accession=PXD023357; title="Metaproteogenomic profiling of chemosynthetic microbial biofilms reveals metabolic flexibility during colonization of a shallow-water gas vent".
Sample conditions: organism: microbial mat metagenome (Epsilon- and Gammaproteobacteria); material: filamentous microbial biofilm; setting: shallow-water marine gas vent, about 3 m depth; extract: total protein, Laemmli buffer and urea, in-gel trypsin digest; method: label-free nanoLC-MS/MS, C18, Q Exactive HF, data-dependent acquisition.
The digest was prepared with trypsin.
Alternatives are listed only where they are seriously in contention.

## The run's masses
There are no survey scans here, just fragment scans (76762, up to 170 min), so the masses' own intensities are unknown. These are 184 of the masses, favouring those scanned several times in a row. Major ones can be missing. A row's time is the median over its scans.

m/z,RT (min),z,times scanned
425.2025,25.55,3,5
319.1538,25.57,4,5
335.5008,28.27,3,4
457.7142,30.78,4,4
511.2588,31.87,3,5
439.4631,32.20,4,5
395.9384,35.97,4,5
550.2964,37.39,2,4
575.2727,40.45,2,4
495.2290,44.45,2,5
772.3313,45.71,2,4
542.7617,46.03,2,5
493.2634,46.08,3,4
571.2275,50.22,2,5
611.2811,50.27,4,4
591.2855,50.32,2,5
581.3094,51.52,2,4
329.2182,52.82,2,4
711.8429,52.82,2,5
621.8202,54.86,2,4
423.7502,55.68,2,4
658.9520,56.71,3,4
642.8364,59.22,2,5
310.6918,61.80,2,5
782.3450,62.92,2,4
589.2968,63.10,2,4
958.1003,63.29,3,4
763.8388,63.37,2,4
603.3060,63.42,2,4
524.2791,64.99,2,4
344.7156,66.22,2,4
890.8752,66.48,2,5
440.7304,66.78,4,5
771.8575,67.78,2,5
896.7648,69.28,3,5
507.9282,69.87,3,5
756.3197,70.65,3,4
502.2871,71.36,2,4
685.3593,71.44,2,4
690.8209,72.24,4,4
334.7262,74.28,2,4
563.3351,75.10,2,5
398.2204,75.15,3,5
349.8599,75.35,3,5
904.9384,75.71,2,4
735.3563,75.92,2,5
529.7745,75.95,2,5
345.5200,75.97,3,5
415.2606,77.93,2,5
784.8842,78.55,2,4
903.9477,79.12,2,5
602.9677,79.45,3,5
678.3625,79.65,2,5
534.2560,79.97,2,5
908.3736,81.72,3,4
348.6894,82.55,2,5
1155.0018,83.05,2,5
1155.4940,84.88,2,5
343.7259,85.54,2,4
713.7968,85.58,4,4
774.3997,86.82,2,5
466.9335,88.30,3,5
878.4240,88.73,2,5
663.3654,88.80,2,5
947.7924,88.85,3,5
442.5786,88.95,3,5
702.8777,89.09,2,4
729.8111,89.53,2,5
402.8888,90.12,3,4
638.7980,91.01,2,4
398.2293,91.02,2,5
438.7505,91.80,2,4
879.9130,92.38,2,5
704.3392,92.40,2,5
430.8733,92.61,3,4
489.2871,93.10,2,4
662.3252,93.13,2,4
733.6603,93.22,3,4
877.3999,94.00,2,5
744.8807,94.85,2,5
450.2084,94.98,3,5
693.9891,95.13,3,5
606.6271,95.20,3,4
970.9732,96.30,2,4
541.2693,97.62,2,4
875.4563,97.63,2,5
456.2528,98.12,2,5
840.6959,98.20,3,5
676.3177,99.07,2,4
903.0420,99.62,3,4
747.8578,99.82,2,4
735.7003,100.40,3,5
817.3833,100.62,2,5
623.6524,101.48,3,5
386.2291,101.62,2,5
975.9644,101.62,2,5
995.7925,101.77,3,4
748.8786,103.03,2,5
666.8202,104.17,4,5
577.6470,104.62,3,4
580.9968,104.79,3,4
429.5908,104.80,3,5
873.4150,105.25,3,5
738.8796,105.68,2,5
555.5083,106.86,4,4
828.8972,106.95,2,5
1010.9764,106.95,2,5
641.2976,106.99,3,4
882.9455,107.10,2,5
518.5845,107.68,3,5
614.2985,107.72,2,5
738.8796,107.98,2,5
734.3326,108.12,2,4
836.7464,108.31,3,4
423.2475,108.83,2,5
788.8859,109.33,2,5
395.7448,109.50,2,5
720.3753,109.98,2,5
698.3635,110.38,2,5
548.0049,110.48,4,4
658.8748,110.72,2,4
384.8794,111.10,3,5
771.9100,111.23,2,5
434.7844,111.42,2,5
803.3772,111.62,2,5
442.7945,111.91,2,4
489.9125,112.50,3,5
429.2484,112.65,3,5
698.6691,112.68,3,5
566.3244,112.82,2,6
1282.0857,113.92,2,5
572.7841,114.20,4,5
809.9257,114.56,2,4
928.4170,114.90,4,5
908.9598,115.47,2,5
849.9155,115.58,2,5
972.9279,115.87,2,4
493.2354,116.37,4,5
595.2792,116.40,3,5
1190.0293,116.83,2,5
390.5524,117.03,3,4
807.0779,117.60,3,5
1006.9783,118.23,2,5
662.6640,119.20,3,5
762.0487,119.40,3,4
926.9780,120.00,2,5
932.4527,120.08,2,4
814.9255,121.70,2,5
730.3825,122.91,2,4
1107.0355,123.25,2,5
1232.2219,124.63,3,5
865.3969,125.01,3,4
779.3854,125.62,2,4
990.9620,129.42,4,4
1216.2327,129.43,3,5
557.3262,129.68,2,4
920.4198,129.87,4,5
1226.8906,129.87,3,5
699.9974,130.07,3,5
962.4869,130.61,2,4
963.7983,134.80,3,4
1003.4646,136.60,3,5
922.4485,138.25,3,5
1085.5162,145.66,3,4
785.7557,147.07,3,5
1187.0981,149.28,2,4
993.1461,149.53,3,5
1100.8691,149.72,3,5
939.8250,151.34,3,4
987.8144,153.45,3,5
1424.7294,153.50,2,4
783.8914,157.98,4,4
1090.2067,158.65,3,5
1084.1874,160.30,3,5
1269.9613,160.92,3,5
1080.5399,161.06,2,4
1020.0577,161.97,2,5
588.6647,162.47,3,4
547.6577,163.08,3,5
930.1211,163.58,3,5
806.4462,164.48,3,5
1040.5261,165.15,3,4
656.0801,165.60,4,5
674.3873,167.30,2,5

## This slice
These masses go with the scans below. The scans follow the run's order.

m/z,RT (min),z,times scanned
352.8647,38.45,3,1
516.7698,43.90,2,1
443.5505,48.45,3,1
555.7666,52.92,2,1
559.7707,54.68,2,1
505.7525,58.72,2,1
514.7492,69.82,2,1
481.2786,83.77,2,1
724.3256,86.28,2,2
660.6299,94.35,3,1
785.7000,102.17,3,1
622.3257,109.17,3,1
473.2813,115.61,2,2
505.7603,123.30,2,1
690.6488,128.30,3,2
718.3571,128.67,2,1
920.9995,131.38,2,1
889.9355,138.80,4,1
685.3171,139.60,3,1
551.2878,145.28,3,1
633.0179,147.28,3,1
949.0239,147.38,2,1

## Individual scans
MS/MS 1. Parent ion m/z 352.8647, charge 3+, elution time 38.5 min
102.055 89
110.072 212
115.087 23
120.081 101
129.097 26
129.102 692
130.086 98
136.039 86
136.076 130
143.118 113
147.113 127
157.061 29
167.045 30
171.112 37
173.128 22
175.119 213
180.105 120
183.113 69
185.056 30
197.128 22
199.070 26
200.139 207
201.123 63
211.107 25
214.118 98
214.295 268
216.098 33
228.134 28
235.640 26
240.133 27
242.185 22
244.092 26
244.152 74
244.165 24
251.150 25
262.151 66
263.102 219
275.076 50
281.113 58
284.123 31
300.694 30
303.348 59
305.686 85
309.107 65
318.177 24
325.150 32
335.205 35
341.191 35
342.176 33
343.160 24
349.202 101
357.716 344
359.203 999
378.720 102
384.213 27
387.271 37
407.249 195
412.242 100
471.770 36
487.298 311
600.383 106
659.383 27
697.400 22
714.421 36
Candidate peptides:
* NEVNIKPSR - near certain, 99%
Peak identities: 102.06 is imm E | 175.12 is y1 | 180.11 is y3^2 | 200.14 is int NI-28 | 214.12 is int VN | 216.10 is a2 | 228.13 is int NI | 235.64 is y4-17^2 | 242.19 is int IK | 244.09 is b2 | 244.15 is y4^2 | 262.15 is y2 | 300.69 is y5^2 | 325.15 is b3-18 | 341.19 is y3-18 | 342.18 is y3-17 | 343.16 is b3 | 349.20 is y6-17^2 | 357.72 is y6^2 | 359.20 is y3 | 407.25 is y7^2 | 471.77 is y8^2 | 487.30 is y4 | 600.38 is y5 | 697.40 is y6-17 | 714.42 is y6

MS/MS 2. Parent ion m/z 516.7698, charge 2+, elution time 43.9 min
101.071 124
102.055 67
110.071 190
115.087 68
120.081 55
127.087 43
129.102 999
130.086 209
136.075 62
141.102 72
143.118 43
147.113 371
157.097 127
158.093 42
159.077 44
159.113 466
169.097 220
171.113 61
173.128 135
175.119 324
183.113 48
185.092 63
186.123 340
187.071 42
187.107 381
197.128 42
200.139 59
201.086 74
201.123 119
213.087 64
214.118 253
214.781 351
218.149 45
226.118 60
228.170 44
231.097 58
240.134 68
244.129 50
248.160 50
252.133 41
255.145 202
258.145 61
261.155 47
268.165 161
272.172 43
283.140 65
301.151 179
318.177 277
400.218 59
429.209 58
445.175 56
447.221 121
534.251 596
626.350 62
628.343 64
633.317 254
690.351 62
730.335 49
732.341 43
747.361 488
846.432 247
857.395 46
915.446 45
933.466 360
Candidate peptides:
* VSVNVSEGNK - near certain, 99%
Peak identities: 102.06 is imm E | 129.10 is y1-18 | 130.09 is y1-17 | 147.11 is y1 | 159.08 is int EG-28 | 159.11 is a2 | 169.10 is b2-18 | 186.12 is int VN-28 | 187.07 is int EG | 187.11 is b2 | 214.12 is int VN | 244.13 is y2-17 | 261.16 is y2 | 268.17 is b3-18 | 301.15 is y3-17 | 318.18 is y3 | 400.22 is b4 | 429.21 is y4-18 | 447.22 is y4 | 534.25 is y5 | 633.32 is y6 | 730.34 is y7-17 | 747.36 is y7 | 846.43 is y8 | 915.45 is y9-18 | 933.47 is y9

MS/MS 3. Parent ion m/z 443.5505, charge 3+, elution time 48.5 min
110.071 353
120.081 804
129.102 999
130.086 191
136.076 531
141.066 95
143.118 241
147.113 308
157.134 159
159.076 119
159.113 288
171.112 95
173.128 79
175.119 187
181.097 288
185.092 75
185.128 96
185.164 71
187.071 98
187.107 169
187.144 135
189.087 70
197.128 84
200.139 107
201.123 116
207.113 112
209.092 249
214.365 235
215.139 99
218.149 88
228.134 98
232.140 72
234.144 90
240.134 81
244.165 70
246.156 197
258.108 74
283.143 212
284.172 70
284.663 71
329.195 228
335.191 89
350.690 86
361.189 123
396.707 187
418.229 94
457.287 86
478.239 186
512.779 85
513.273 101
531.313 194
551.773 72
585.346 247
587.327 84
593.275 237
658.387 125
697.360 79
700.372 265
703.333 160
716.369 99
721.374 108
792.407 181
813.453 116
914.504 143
Candidate peptides:
* EPFYAKEETSK - near certain, 99%
Peak identities: 120.08 is imm F | 129.10 is y1-18 | 130.09 is y1-17 | 136.08 is imm Y | 147.11 is y1 | 209.09 is b2-18 | 234.14 is y2 | 335.19 is y3 | 361.19 is y6^2 | 396.71 is y7^2 | 478.24 is y8^2 | 551.77 is y9^2 | 593.28 is y5 | 721.37 is y6 | 792.41 is y7

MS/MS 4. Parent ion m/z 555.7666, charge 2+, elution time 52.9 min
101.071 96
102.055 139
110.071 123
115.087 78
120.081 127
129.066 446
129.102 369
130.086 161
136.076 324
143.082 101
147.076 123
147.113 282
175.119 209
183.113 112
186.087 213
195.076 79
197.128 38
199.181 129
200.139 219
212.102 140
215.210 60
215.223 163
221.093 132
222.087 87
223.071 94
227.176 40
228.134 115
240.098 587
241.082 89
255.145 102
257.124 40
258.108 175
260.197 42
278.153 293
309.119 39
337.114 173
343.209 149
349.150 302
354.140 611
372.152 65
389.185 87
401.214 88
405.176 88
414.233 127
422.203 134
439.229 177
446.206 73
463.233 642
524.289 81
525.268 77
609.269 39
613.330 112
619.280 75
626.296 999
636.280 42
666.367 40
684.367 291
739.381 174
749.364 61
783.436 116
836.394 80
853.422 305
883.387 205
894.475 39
Candidate peptides:
* EQNIYGQMK - near certain, 98%
Peak identities: 101.07 is imm Q | 102.06 is a1 | 129.10 is y1-18 | 130.09 is y1-17 | 136.08 is imm Y | 147.11 is y1 | 186.09 is int GQ | 200.14 is int NI-28 | 221.09 is int YG | 228.13 is int NI | 240.10 is b2-18 | 241.08 is b2-17 | 258.11 is b2 | 278.15 is y2 | 349.15 is int YGQ | 354.14 is b3-18 | 372.15 is b3 | 389.19 is y3-17 | 446.21 is y4-17 | 463.23 is y4 | 609.27 is y5-17 | 626.30 is y5 | 739.38 is y6 | 836.39 is y7-17 | 853.42 is y7

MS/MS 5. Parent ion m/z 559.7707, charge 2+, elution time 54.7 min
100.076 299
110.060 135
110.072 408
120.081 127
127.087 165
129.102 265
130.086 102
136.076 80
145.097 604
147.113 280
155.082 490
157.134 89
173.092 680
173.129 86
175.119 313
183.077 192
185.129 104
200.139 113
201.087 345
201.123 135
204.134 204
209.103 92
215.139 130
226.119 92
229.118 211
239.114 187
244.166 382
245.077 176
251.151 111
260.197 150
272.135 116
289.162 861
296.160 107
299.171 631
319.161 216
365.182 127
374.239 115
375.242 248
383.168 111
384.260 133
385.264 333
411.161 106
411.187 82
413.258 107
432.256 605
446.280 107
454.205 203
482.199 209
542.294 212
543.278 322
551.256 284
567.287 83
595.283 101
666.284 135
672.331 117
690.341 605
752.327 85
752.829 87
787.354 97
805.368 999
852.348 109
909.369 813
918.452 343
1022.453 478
Candidate peptides:
* EALDEEGSLR - near certain, 98%
Peak identities: 173.09 is a2 | 175.12 is y1 | 183.08 is b2-18 | 201.09 is b2 | 296.16 is b3-18 | 411.19 is b4-18 | 432.26 is y4 | 551.26 is p-17^2 | 672.33 is y6-18 | 690.34 is y6 | 787.35 is y7-18 | 805.37 is y7 | 918.45 is y8

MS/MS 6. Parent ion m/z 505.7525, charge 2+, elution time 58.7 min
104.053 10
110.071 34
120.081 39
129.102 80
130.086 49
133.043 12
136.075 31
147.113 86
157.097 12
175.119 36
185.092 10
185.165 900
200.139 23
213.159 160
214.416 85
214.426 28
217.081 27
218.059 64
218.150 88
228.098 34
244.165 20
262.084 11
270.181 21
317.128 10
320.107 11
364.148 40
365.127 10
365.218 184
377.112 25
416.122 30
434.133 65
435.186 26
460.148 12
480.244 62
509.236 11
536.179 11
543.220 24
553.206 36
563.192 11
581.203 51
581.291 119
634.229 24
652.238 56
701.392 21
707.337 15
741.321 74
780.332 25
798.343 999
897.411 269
Candidate peptides:
* IVGC[+57.0215]TDFAK - near certain, 99%
Peak identities: 120.08 is imm F | 129.10 is y1-18 | 130.09 is y1-17 | 133.04 is imm C(cam) | 147.11 is y1 | 157.10 is int VG | 185.17 is a2 | 200.14 is y2-18 | 213.16 is b2 | 217.08 is int TD | 218.06 is int GC[+57.0215] | 218.15 is y2 | 262.08 is int C[+57.0215]T | 270.18 is b3 | 317.13 is int VGC[+57.0215] | 364.15 is int TDF | 365.22 is y3 | 377.11 is int C[+57.0215]TD | 434.13 is int GC[+57.0215]TD | 435.19 is int TDFA | 480.24 is y4 | 581.29 is y5 | 741.32 is y6 | 780.33 is y7-18 | 798.34 is y7 | 897.41 is y8

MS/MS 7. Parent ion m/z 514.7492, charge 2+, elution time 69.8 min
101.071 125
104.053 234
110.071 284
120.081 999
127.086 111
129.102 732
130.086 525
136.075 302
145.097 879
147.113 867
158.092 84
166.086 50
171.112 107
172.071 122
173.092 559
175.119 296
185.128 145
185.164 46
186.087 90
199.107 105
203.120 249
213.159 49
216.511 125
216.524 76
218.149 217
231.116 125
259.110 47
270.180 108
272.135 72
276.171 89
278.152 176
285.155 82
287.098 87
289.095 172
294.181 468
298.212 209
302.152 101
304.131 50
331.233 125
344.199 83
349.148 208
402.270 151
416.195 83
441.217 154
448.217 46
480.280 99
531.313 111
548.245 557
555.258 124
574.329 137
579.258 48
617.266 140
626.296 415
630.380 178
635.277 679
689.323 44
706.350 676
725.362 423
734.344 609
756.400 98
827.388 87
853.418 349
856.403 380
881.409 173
Candidate peptides:
* TAMVANYMK - near certain, 99%
Peak identities: 104.05 is imm M | 129.10 is y1-18 | 130.09 is y1-17 | 136.08 is imm Y | 145.10 is a2 | 147.11 is y1 | 173.09 is b2 | 278.15 is y2 | 285.16 is int VAN | 302.15 is int AMV | 304.13 is b3 | 349.15 is int ANY | 416.20 is int MVAN | 441.22 is y3 | 448.22 is int VANY | 555.26 is y4 | 626.30 is y5 | 725.36 is y6 | 856.40 is y7

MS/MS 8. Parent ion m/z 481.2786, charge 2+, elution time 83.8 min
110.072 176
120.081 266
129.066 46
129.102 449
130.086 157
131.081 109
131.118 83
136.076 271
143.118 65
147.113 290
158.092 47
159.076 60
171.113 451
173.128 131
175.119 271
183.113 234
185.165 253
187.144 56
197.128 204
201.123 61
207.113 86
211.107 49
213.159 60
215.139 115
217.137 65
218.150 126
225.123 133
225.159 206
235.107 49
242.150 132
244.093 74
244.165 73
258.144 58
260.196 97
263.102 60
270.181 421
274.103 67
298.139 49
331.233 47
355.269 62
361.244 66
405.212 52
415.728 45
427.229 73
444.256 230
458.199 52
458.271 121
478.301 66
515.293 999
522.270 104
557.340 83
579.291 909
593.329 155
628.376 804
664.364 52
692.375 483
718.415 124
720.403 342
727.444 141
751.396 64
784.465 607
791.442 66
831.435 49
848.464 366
Candidate peptides:
* IGVIGSIM[+15.9949]R - near certain, 99%
Peak identities: 143.12 is a2 | 158.09 is y1-17 | 171.11 is b2 | 175.12 is y1 | 258.14 is int IGS | 270.18 is b3 | 415.73 is y8-18^2 | 458.27 is y4-64 | 515.29 is y5-64 | 522.27 is y4 | 579.29 is y5 | 628.38 is y6-64 | 692.38 is y6 | 727.44 is y7-64 | 784.47 is y8-64 | 791.44 is y7 | 831.44 is y8-17 | 848.46 is y8

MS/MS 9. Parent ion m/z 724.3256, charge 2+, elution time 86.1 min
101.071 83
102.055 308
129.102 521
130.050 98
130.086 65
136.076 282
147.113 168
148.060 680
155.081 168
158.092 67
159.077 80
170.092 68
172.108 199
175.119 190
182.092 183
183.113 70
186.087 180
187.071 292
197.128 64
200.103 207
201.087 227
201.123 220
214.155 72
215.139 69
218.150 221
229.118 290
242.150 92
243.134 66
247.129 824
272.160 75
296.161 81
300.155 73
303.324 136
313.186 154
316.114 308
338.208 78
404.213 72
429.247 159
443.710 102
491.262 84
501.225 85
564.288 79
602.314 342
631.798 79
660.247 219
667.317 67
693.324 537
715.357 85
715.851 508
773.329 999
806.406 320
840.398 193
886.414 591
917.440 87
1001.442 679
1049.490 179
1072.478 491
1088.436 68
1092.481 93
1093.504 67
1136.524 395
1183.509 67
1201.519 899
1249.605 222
Candidate peptides:
* KADDDDIIDAEVE - near certain, 99%
Peak identities: 102.06 is imm E | 130.05 is y1-18 | 148.06 is y1 | 159.08 is int AD-28 | 183.11 is b2-17 | 187.07 is int AD | 201.09 is int AE | 229.12 is y2-18 | 247.13 is y2 | 300.16 is int IDA | 316.11 is int DAE | 443.71 is b8^2 | 501.23 is b9^2 | 660.25 is b6 | 773.33 is b7 | 886.41 is b8 | 1001.44 is b9 | 1072.48 is b10 | 1183.51 is b11-18 | 1201.52 is b11

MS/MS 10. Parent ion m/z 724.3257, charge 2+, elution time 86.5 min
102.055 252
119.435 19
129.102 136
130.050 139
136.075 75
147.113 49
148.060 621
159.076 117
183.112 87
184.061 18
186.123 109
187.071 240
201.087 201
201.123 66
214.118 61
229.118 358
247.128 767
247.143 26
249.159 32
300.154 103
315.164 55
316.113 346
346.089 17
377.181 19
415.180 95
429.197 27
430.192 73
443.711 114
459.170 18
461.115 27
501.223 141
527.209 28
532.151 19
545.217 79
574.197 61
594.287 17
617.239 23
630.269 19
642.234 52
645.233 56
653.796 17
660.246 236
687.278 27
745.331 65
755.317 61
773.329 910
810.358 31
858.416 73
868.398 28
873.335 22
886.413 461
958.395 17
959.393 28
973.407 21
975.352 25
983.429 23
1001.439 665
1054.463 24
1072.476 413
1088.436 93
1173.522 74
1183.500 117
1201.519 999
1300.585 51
Same precursor as scan 9 and at about the same time. Shared peaks include scan 9's b8, b8^2, b9, b9^2, b10, b11, y1 and y2.
Candidate peptides:
* KADDDDIIDAEVE - near certain, 99%
Peak identities: 102.06 is imm E | 130.05 is y1-18 | 148.06 is y1 | 159.08 is int AD-28 | 183.11 is b2-17 | 187.07 is int AD | 201.09 is int AE | 229.12 is y2-18 | 247.13 is y2 | 300.15 is int IDA | 315.16 is b3 | 316.11 is int DAE | 346.09 is int DDD | 415.18 is int DAEV | 429.20 is y4-18 | 430.19 is b4 | 443.71 is b8^2 | 459.17 is int DDDI | 461.12 is int DDDD | 501.22 is b9^2 | 527.21 is b5-18 | 545.22 is b5 | 642.23 is b6-18 | 660.25 is b6 | 745.33 is a7 | 755.32 is b7-18 | 773.33 is b7 | 858.42 is a8 | 868.40 is b8-18 | 886.41 is b8 | 983.43 is b9-18 | 1001.44 is b9 | 1054.46 is b10-18 | 1072.48 is b10 | 1173.52 is a11 | 1183.50 is b11-18 | 1201.52 is b11 | 1300.59 is b12

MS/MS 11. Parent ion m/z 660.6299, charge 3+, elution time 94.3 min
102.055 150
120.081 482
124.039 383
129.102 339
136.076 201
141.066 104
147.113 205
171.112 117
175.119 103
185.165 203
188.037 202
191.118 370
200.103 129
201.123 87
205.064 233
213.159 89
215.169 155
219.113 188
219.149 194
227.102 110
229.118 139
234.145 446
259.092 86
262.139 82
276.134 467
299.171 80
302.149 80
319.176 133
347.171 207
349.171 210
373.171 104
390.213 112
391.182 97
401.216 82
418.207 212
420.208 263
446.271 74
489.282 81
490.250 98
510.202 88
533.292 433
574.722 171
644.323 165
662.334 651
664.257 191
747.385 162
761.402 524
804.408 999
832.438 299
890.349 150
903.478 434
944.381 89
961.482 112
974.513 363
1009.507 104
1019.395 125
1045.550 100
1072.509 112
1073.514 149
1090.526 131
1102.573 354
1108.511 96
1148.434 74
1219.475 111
Candidate peptides:
* GM[+15.9949]EDKSPEEEAVELADSK - near certain, 99%
Peak identities: 102.06 is imm E | 129.10 is y1-18 | 141.07 is b2-64 | 147.11 is y1 | 205.06 is b2 | 234.15 is y2 | 349.17 is y3 | 373.17 is int EDK | 420.21 is y4 | 510.20 is b9^2 | 533.29 is y5 | 574.72 is b10^2 | 644.32 is y6-18 | 662.33 is y6 | 664.26 is b6 | 761.40 is y7 | 832.44 is y8 | 890.35 is b8 | 961.48 is y9 | 1019.40 is b9 | 1072.51 is y10-18 | 1073.51 is y10-18 iso1 | 1090.53 is y10 | 1148.43 is b10 | 1219.48 is b11

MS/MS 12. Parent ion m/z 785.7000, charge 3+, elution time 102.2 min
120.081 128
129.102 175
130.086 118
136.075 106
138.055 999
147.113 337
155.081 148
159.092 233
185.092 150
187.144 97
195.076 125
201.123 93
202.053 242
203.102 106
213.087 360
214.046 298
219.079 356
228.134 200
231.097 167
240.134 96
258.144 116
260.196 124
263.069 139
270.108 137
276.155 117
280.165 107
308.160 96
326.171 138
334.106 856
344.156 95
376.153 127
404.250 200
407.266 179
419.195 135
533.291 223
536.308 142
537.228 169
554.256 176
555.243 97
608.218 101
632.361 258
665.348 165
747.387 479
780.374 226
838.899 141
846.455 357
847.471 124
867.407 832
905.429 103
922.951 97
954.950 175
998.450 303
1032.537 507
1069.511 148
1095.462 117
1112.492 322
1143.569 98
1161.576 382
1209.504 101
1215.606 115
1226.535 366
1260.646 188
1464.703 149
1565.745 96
Candidate peptides:
* AMELTN[+0.9840]QTGM[+15.9949]VEWVDVEKEK isolated at M+1 - toss-up, 45%
* AMELTNQTGM[+15.9949]VEWVDVEKEK isolated at M+2 - long shot, 25%
* AMELTNQ[+0.9840]TGM[+15.9949]VEWVDVEKEK isolated at M+1 - long shot, 10%
* AM[+15.9949]ELTNQTGMVEWVDVEKEK isolated at M+2 - long shot, 10%
Peak identities, taking the likeliest candidate: 129.10 is y1-18 | 130.09 is y1-17 | 147.11 is y1 | 159.09 is imm W | 258.14 is y2-18 | 276.16 is y2 | 376.15 is int M[+15.9949]VE | 404.25 is y3 | 533.29 is y4 | 632.36 is y5 | 747.39 is y6 | 838.90 is y14-17^2 | 846.46 is y7 | 1032.54 is y8 | 1143.57 is y9-18 | 1161.58 is y9 | 1260.65 is y10 | 1464.70 is y12 | 1565.75 is y13

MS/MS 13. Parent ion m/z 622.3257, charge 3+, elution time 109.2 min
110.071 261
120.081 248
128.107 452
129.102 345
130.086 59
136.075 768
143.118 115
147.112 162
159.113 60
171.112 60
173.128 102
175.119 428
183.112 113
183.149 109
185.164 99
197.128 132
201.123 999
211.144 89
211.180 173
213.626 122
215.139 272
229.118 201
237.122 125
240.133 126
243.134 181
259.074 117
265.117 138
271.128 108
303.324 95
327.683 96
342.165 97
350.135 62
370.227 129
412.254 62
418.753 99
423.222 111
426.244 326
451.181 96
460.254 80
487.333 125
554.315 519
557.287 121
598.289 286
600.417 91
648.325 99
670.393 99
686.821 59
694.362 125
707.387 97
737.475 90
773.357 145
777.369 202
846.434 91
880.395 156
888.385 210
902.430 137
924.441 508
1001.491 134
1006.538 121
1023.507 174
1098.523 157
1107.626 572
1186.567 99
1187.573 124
Candidate peptides:
* PYKAPLPPIDSEMPPGR - near certain, 99%
Peak identities: 136.08 is imm Y | 175.12 is y1 | 213.63 is y4^2 | 423.22 is int PPID | 426.24 is y4 | 460.25 is b4 | 557.29 is y5 | 598.29 is y11^2 | 670.39 is b6 | 694.36 is y13-18^2 | 773.36 is y7 | 888.39 is y8 | 1098.52 is y10

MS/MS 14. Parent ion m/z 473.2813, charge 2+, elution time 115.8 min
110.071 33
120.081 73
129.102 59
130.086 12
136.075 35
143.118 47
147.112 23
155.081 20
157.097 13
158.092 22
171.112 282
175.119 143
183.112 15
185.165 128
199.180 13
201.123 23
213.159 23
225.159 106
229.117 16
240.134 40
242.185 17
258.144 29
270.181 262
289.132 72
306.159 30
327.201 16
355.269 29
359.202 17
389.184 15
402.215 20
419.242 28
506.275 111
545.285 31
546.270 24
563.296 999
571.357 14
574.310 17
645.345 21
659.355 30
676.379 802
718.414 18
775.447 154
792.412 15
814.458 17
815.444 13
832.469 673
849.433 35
Against scan 8, the neutral mass is about 15.99 Da lighter. Recurring here: that scan's b2, b3 and y1. Moved by the same mass: that scan's y4 to 506.28, y5 to 563.30, y6 to 676.38, y7 to 775.45, y8 to 832.47.
Candidate peptides:
* IGVIGSIMR - near certain, 99%
Peak identities: 129.10 is int GV-28 | 143.12 is a2 | 157.10 is int GV | 158.09 is y1-17 | 171.11 is b2 | 175.12 is y1 | 183.11 is int SI-18 | 185.17 is int VI-28 | 201.12 is int SI | 213.16 is int VI | 240.13 is int IGS-18 | 242.19 is a3 | 258.14 is int IGS | 270.18 is b3 | 289.13 is y2-17 | 306.16 is y2 | 327.20 is int GVIG | 389.18 is int GSIM | 402.22 is y3-17 | 419.24 is y3 | 506.28 is y4 | 545.29 is y5-18 | 546.27 is y5-17 | 563.30 is y5 | 659.36 is y6-17 | 676.38 is y6 | 775.45 is y7 | 814.46 is y8-18 | 815.44 is y8-17 | 832.47 is y8

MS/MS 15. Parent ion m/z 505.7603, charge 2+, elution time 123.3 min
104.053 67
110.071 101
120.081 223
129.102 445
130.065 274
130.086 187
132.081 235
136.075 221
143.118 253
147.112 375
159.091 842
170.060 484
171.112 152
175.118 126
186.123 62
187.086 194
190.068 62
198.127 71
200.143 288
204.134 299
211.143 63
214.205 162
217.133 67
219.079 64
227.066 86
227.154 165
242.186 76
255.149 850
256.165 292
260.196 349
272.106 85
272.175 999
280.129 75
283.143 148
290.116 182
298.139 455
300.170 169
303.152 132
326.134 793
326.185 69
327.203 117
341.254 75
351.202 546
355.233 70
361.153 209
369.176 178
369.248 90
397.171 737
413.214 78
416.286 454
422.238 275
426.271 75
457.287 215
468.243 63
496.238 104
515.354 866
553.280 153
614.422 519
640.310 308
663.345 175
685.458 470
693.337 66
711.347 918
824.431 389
Candidate peptides:
* WLASMAFGK - near certain, 99%
Peak identities: 104.05 is imm M | 120.08 is imm F | 129.10 is y1-18 | 130.09 is y1-17 | 147.11 is y1 | 159.09 is imm W | 186.12 is y2-18 | 204.13 is y2 | 272.11 is int ASM-18 | 272.18 is a2 | 290.12 is int ASM | 300.17 is b2 | 351.20 is y3 | 361.15 is int ASMA | 422.24 is y4 | 553.28 is y5 | 640.31 is y6 | 693.34 is y7-18 | 711.35 is y7 | 824.43 is y8

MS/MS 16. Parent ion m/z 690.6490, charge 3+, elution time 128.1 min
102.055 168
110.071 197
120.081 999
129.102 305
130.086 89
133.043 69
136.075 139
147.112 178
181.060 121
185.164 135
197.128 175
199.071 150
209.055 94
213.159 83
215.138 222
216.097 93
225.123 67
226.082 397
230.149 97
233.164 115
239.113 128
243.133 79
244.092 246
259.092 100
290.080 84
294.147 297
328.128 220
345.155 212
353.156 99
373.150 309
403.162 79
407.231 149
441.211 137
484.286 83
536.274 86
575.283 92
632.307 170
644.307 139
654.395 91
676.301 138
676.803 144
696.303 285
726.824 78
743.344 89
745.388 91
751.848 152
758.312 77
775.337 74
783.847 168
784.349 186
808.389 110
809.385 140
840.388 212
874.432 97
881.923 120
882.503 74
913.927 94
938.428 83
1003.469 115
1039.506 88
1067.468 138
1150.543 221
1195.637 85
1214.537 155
Candidate peptides: no reliable match

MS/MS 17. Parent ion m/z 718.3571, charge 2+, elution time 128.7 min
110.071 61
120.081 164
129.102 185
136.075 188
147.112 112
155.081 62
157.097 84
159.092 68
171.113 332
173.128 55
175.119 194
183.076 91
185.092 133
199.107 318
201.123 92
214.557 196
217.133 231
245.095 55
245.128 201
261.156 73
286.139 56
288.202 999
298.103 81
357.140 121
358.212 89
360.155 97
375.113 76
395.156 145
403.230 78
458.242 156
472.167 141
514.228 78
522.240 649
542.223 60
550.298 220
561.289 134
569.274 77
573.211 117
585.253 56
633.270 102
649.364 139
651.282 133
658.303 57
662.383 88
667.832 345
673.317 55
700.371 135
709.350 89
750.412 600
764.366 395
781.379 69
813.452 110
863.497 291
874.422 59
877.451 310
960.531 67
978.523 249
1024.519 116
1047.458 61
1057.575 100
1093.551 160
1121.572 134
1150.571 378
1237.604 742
Candidate peptides:
* TPSGDDITVFDLR - near certain, 99%
Peak identities: 120.08 is imm F | 157.10 is int PS-28 | 171.11 is a2 | 173.13 is int TV-28 | 175.12 is y1 | 185.09 is int PS | 199.11 is b2 | 201.12 is int TV | 286.14 is b3 | 288.20 is y2 | 357.14 is int PSGD | 375.11 is int SGDD | 403.23 is y3 | 472.17 is int PSGDD | 550.30 is y4 | 573.21 is b6 | 585.25 is int PSGDDI | 649.36 is y5 | 667.83 is y12^2 | 709.35 is p-18^2 | 750.41 is y6 | 863.50 is y7 | 978.52 is y8 | 1093.55 is y9 | 1150.57 is y10 | 1237.60 is y11
Probable second peptide in the scan: EADPFILEPMM[+15.9949]K (2+), giving 147.11 is y1 | 522.24 is y4 | 651.28 is y5 | 673.32 is b6 | 764.37 is y6 | 877.45 is y7 | 1024.52 is y8 | 1121.57 is y9

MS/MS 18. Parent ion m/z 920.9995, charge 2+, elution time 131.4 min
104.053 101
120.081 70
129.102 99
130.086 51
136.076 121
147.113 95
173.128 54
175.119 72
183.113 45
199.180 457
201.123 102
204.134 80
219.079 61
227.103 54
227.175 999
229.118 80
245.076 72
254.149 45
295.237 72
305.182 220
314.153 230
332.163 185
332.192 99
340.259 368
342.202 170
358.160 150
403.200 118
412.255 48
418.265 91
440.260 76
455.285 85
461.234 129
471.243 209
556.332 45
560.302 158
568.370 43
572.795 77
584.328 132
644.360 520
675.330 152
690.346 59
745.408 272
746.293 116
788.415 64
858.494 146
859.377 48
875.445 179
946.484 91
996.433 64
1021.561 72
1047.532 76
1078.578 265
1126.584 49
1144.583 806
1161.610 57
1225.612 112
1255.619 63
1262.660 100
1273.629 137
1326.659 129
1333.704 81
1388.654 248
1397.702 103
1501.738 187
Candidate peptides:
* ILILDEPTASIDVEGQK - near certain, 98%
Peak identities: 129.10 is y1-18 | 130.09 is y1-17 | 147.11 is y1 | 173.13 is int SI-28 | 183.11 is int SI-18 | 199.18 is a2 | 201.12 is int SI | 227.10 is int EP | 227.18 is b2 | 229.12 is int LD | 245.08 is int DE | 332.19 is y3 | 340.26 is b3 | 342.20 is int ILD | 358.16 is int LDE | 455.29 is int LILD | 461.23 is y4 | 471.24 is int ILDE | 560.30 is y5 | 568.37 is b5 | 572.80 is y11^2 | 675.33 is y6 | 788.42 is y7 | 875.45 is y8 | 946.48 is y9 | 1047.53 is y10 | 1144.58 is y11 | 1255.62 is y12-18 | 1273.63 is y12 | 1388.65 is y13 | 1501.74 is y14

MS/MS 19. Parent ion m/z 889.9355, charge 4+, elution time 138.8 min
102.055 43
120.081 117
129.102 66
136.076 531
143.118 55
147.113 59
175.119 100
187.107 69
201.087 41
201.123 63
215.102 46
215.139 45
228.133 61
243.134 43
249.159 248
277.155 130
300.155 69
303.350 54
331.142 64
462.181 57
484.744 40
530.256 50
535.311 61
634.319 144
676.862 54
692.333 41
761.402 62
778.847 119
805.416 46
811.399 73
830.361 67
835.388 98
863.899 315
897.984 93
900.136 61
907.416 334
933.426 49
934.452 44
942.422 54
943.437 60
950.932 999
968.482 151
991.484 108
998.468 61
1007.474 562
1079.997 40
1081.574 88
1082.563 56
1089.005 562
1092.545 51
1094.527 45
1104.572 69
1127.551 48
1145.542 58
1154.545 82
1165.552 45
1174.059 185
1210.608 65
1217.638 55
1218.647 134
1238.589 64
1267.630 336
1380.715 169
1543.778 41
Candidate peptides:
* IYPHLNTELEGLYLSSGIYC[+57.0215]TQNEPEGFRR - near certain, 99%
Peak identities: 102.06 is imm E | 120.08 is imm F | 136.08 is imm Y | 175.12 is y1 | 201.12 is int LS | 215.14 is int EL-28 | 228.13 is int LN | 243.13 is int EL | 249.16 is a2 | 277.16 is b2 | 300.16 is int LEG | 484.74 is b8^2 | 535.31 is y4 | 634.32 is b11^2 | 692.33 is int PHLNTE | 761.40 is y6 | 778.85 is y12^2 | 835.39 is y13^2 | 863.90 is y14^2 | 907.42 is y15^2 | 942.42 is y16-17^2 | 950.93 is y16^2 | 968.48 is b8 | 998.47 is y17-18^2 | 1007.47 is y17^2 | 1080.00 is y18-18^2 | 1081.57 is b9 | 1089.01 is y18^2 | 1145.54 is y19^2 | 1165.55 is y20-17^2 | 1174.06 is y20^2 | 1210.61 is b10 | 1238.59 is y21^2 | 1267.63 is b11 | 1380.72 is b12 | 1543.78 is b13

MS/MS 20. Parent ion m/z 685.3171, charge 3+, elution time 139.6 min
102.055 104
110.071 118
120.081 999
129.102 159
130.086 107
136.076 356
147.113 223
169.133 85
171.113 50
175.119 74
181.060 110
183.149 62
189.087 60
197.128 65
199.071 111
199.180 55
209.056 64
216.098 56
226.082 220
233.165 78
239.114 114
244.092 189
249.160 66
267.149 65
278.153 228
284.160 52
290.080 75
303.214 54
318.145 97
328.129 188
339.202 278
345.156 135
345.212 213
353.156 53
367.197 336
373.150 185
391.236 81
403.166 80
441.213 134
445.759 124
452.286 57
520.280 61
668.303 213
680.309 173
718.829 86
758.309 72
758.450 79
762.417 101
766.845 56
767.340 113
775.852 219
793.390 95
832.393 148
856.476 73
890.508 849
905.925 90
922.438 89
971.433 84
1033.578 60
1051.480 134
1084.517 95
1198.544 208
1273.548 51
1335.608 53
Candidate peptides: unidentified

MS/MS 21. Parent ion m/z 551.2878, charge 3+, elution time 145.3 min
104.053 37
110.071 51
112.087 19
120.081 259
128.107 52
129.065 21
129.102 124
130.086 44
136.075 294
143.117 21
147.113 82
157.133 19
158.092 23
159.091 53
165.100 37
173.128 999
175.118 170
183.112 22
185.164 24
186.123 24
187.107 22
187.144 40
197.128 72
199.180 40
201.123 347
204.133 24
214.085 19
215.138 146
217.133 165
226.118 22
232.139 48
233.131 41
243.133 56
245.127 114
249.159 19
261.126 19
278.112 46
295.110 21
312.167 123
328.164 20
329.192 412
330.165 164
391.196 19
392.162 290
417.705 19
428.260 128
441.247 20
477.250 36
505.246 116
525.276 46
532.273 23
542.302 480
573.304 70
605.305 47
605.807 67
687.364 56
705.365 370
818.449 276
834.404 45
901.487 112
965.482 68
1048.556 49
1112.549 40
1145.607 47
Candidate peptides:
* SVE[+14.0157]LPFM[+15.9949]LYNVPGR - toss-up, 50%
Peak identities: 104.05 is imm M | 112.09 is imm R-17 | 120.08 is imm F | 136.08 is imm Y | 158.09 is y1-17 | 165.10 is y3^2 | 175.12 is y1 | 187.11 is b2 | 197.13 is int VP | 215.14 is int VE[+14.0157]-28 | 217.13 is int PF-28 | 232.14 is y2 | 233.13 is int M[+15.9949]L-28 | 243.13 is int VE[+14.0157] | 245.13 is int PF | 261.13 is int M[+15.9949]L | 278.11 is int YN | 295.11 is int FM[+15.9949] | 312.17 is y3-17 | 329.19 is y3 | 330.17 is b3 | 391.20 is int LYN | 392.16 is int PFM[+15.9949] | 428.26 is y4 | 505.25 is int LPFM[+15.9949] | 525.28 is y5-17 | 542.30 is y5 | 573.30 is y10-64^2 | 605.31 is y10^2 | 605.81 is y10^2 iso1 | 687.36 is b6 | 705.37 is y6 | 818.45 is y7 | 834.40 is b7 | 901.49 is y8-64 | 965.48 is y8 | 1048.56 is y9-64 | 1112.55 is y9 | 1145.61 is y10-64

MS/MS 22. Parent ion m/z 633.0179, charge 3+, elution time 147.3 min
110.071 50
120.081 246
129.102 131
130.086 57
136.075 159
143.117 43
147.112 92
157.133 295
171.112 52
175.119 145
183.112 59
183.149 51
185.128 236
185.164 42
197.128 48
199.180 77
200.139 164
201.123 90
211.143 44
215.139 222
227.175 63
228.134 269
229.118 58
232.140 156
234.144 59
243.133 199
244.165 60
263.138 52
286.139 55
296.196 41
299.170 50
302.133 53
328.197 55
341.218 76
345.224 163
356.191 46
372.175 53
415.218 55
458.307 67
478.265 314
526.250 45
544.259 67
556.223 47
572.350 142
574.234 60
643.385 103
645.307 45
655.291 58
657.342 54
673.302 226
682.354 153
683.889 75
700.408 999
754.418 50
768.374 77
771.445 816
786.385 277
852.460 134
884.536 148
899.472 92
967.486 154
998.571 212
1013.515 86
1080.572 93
Candidate peptides:
* LEQ[+0.9840]SDVLINLAGANIIGR - near certain, 99%
Peak identities: 143.12 is int IG-28 | 157.13 is int LA-28 | 171.11 is int IG | 175.12 is y1 | 185.13 is int LA | 199.18 is int LI-28 | 200.14 is int IN-28 | 215.14 is a2 | 227.18 is int LI | 228.13 is int IN | 232.14 is y2 | 243.13 is b2 | 299.17 is int NLA | 302.13 is int SDV | 328.20 is y3-17 | 341.22 is int LIN | 345.22 is y3 | 356.19 is int NLAG | 372.18 is b3 | 415.22 is int SDVL | 458.31 is y4 | 556.22 is b5-18 | 572.35 is y5 | 574.23 is b5 | 643.39 is y6 | 645.31 is a6 | 655.29 is b6-18 | 673.30 is b6 | 700.41 is y7 | 754.42 is y8-17 | 768.37 is b7-18 | 771.45 is y8 | 786.39 is b7 | 884.54 is y9 | 899.47 is b8 | 998.57 is y10 | 1013.52 is b9

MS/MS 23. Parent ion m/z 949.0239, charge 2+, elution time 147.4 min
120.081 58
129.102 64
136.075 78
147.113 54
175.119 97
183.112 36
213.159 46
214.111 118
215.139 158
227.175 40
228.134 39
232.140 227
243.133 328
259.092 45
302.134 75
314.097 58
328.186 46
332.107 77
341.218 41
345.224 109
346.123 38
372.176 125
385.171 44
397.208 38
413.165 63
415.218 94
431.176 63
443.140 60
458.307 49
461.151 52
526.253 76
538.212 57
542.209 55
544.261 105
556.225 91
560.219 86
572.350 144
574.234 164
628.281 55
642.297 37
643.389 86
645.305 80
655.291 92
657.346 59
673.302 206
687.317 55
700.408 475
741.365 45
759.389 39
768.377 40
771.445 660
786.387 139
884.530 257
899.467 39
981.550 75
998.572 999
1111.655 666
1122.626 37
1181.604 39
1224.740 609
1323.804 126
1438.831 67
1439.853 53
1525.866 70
Same neutral mass as scan 22, in a different charge state and at about the same time. The peaks in common include that scan's y3, y4, y5, y6, y7, y8, y9 and y10.
Candidate peptides:
* LEQ[+0.9840]SDVLINLAGANIIGR - near certain, 99%
Peak identities: 175.12 is y1 | 213.16 is int VL | 215.14 is a2 | 227.18 is int LI | 228.13 is int IN | 232.14 is y2 | 243.13 is b2 | 259.09 is int EQ[+0.9840] | 302.13 is int SDV | 314.10 is int Q[+0.9840]SD-18 | 328.19 is int DVL | 332.11 is int Q[+0.9840]SD | 341.22 is int LIN | 345.22 is y3 | 346.12 is int EQ[+0.9840]S | 372.18 is b3 | 415.22 is int SDVL | 431.18 is int Q[+0.9840]SDV | 458.31 is y4 | 461.15 is int EQ[+0.9840]SD | 556.23 is b5-18 | 572.35 is y5 | 574.23 is b5 | 643.39 is y6 | 645.31 is a6 | 655.29 is b6-18 | 673.30 is b6 | 700.41 is y7 | 768.38 is b7-18 | 771.45 is y8 | 786.39 is b7 | 884.53 is y9 | 899.47 is b8 | 981.55 is y10-17 | 998.57 is y10 | 1111.66 is y11 | 1224.74 is y12 | 1323.80 is y13 | 1438.83 is y14 | 1525.87 is y15

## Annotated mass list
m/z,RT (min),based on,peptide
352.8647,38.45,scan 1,NEVNIKPSR
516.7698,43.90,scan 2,VSVNVSEGNK
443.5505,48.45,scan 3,EPFYAKEETSK
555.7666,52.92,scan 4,EQNIYGQMK
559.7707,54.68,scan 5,EALDEEGSLR
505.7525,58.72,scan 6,IVGC[+57.0215]TDFAK
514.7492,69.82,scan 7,TAMVANYMK
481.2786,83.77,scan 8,IGVIGSIM[+15.9949]R
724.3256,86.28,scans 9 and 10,KADDDDIIDAEVE
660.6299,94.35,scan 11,GM[+15.9949]EDKSPEEEAVELADSK
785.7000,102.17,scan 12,AMELTN[+0.9840]QTGM[+15.9949]VEWVDVEKEK isolated at M+1 (modification uncertain)
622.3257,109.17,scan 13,PYKAPLPPIDSEMPPGR
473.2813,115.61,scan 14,IGVIGSIMR
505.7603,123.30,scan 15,WLASMAFGK
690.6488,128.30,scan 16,unknown
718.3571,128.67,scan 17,TPSGDDITVFDLR
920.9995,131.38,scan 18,ILILDEPTASIDVEGQK
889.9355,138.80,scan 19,IYPHLNTELEGLYLSSGIYC[+57.0215]TQNEPEGFRR
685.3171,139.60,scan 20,unknown
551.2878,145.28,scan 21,SVE[+14.0157]LPFM[+15.9949]LYNVPGR (uncertain)
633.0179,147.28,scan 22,LEQ[+0.9840]SDVLINLAGANIIGR
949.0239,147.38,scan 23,LEQ[+0.9840]SDVLINLAGANIIGR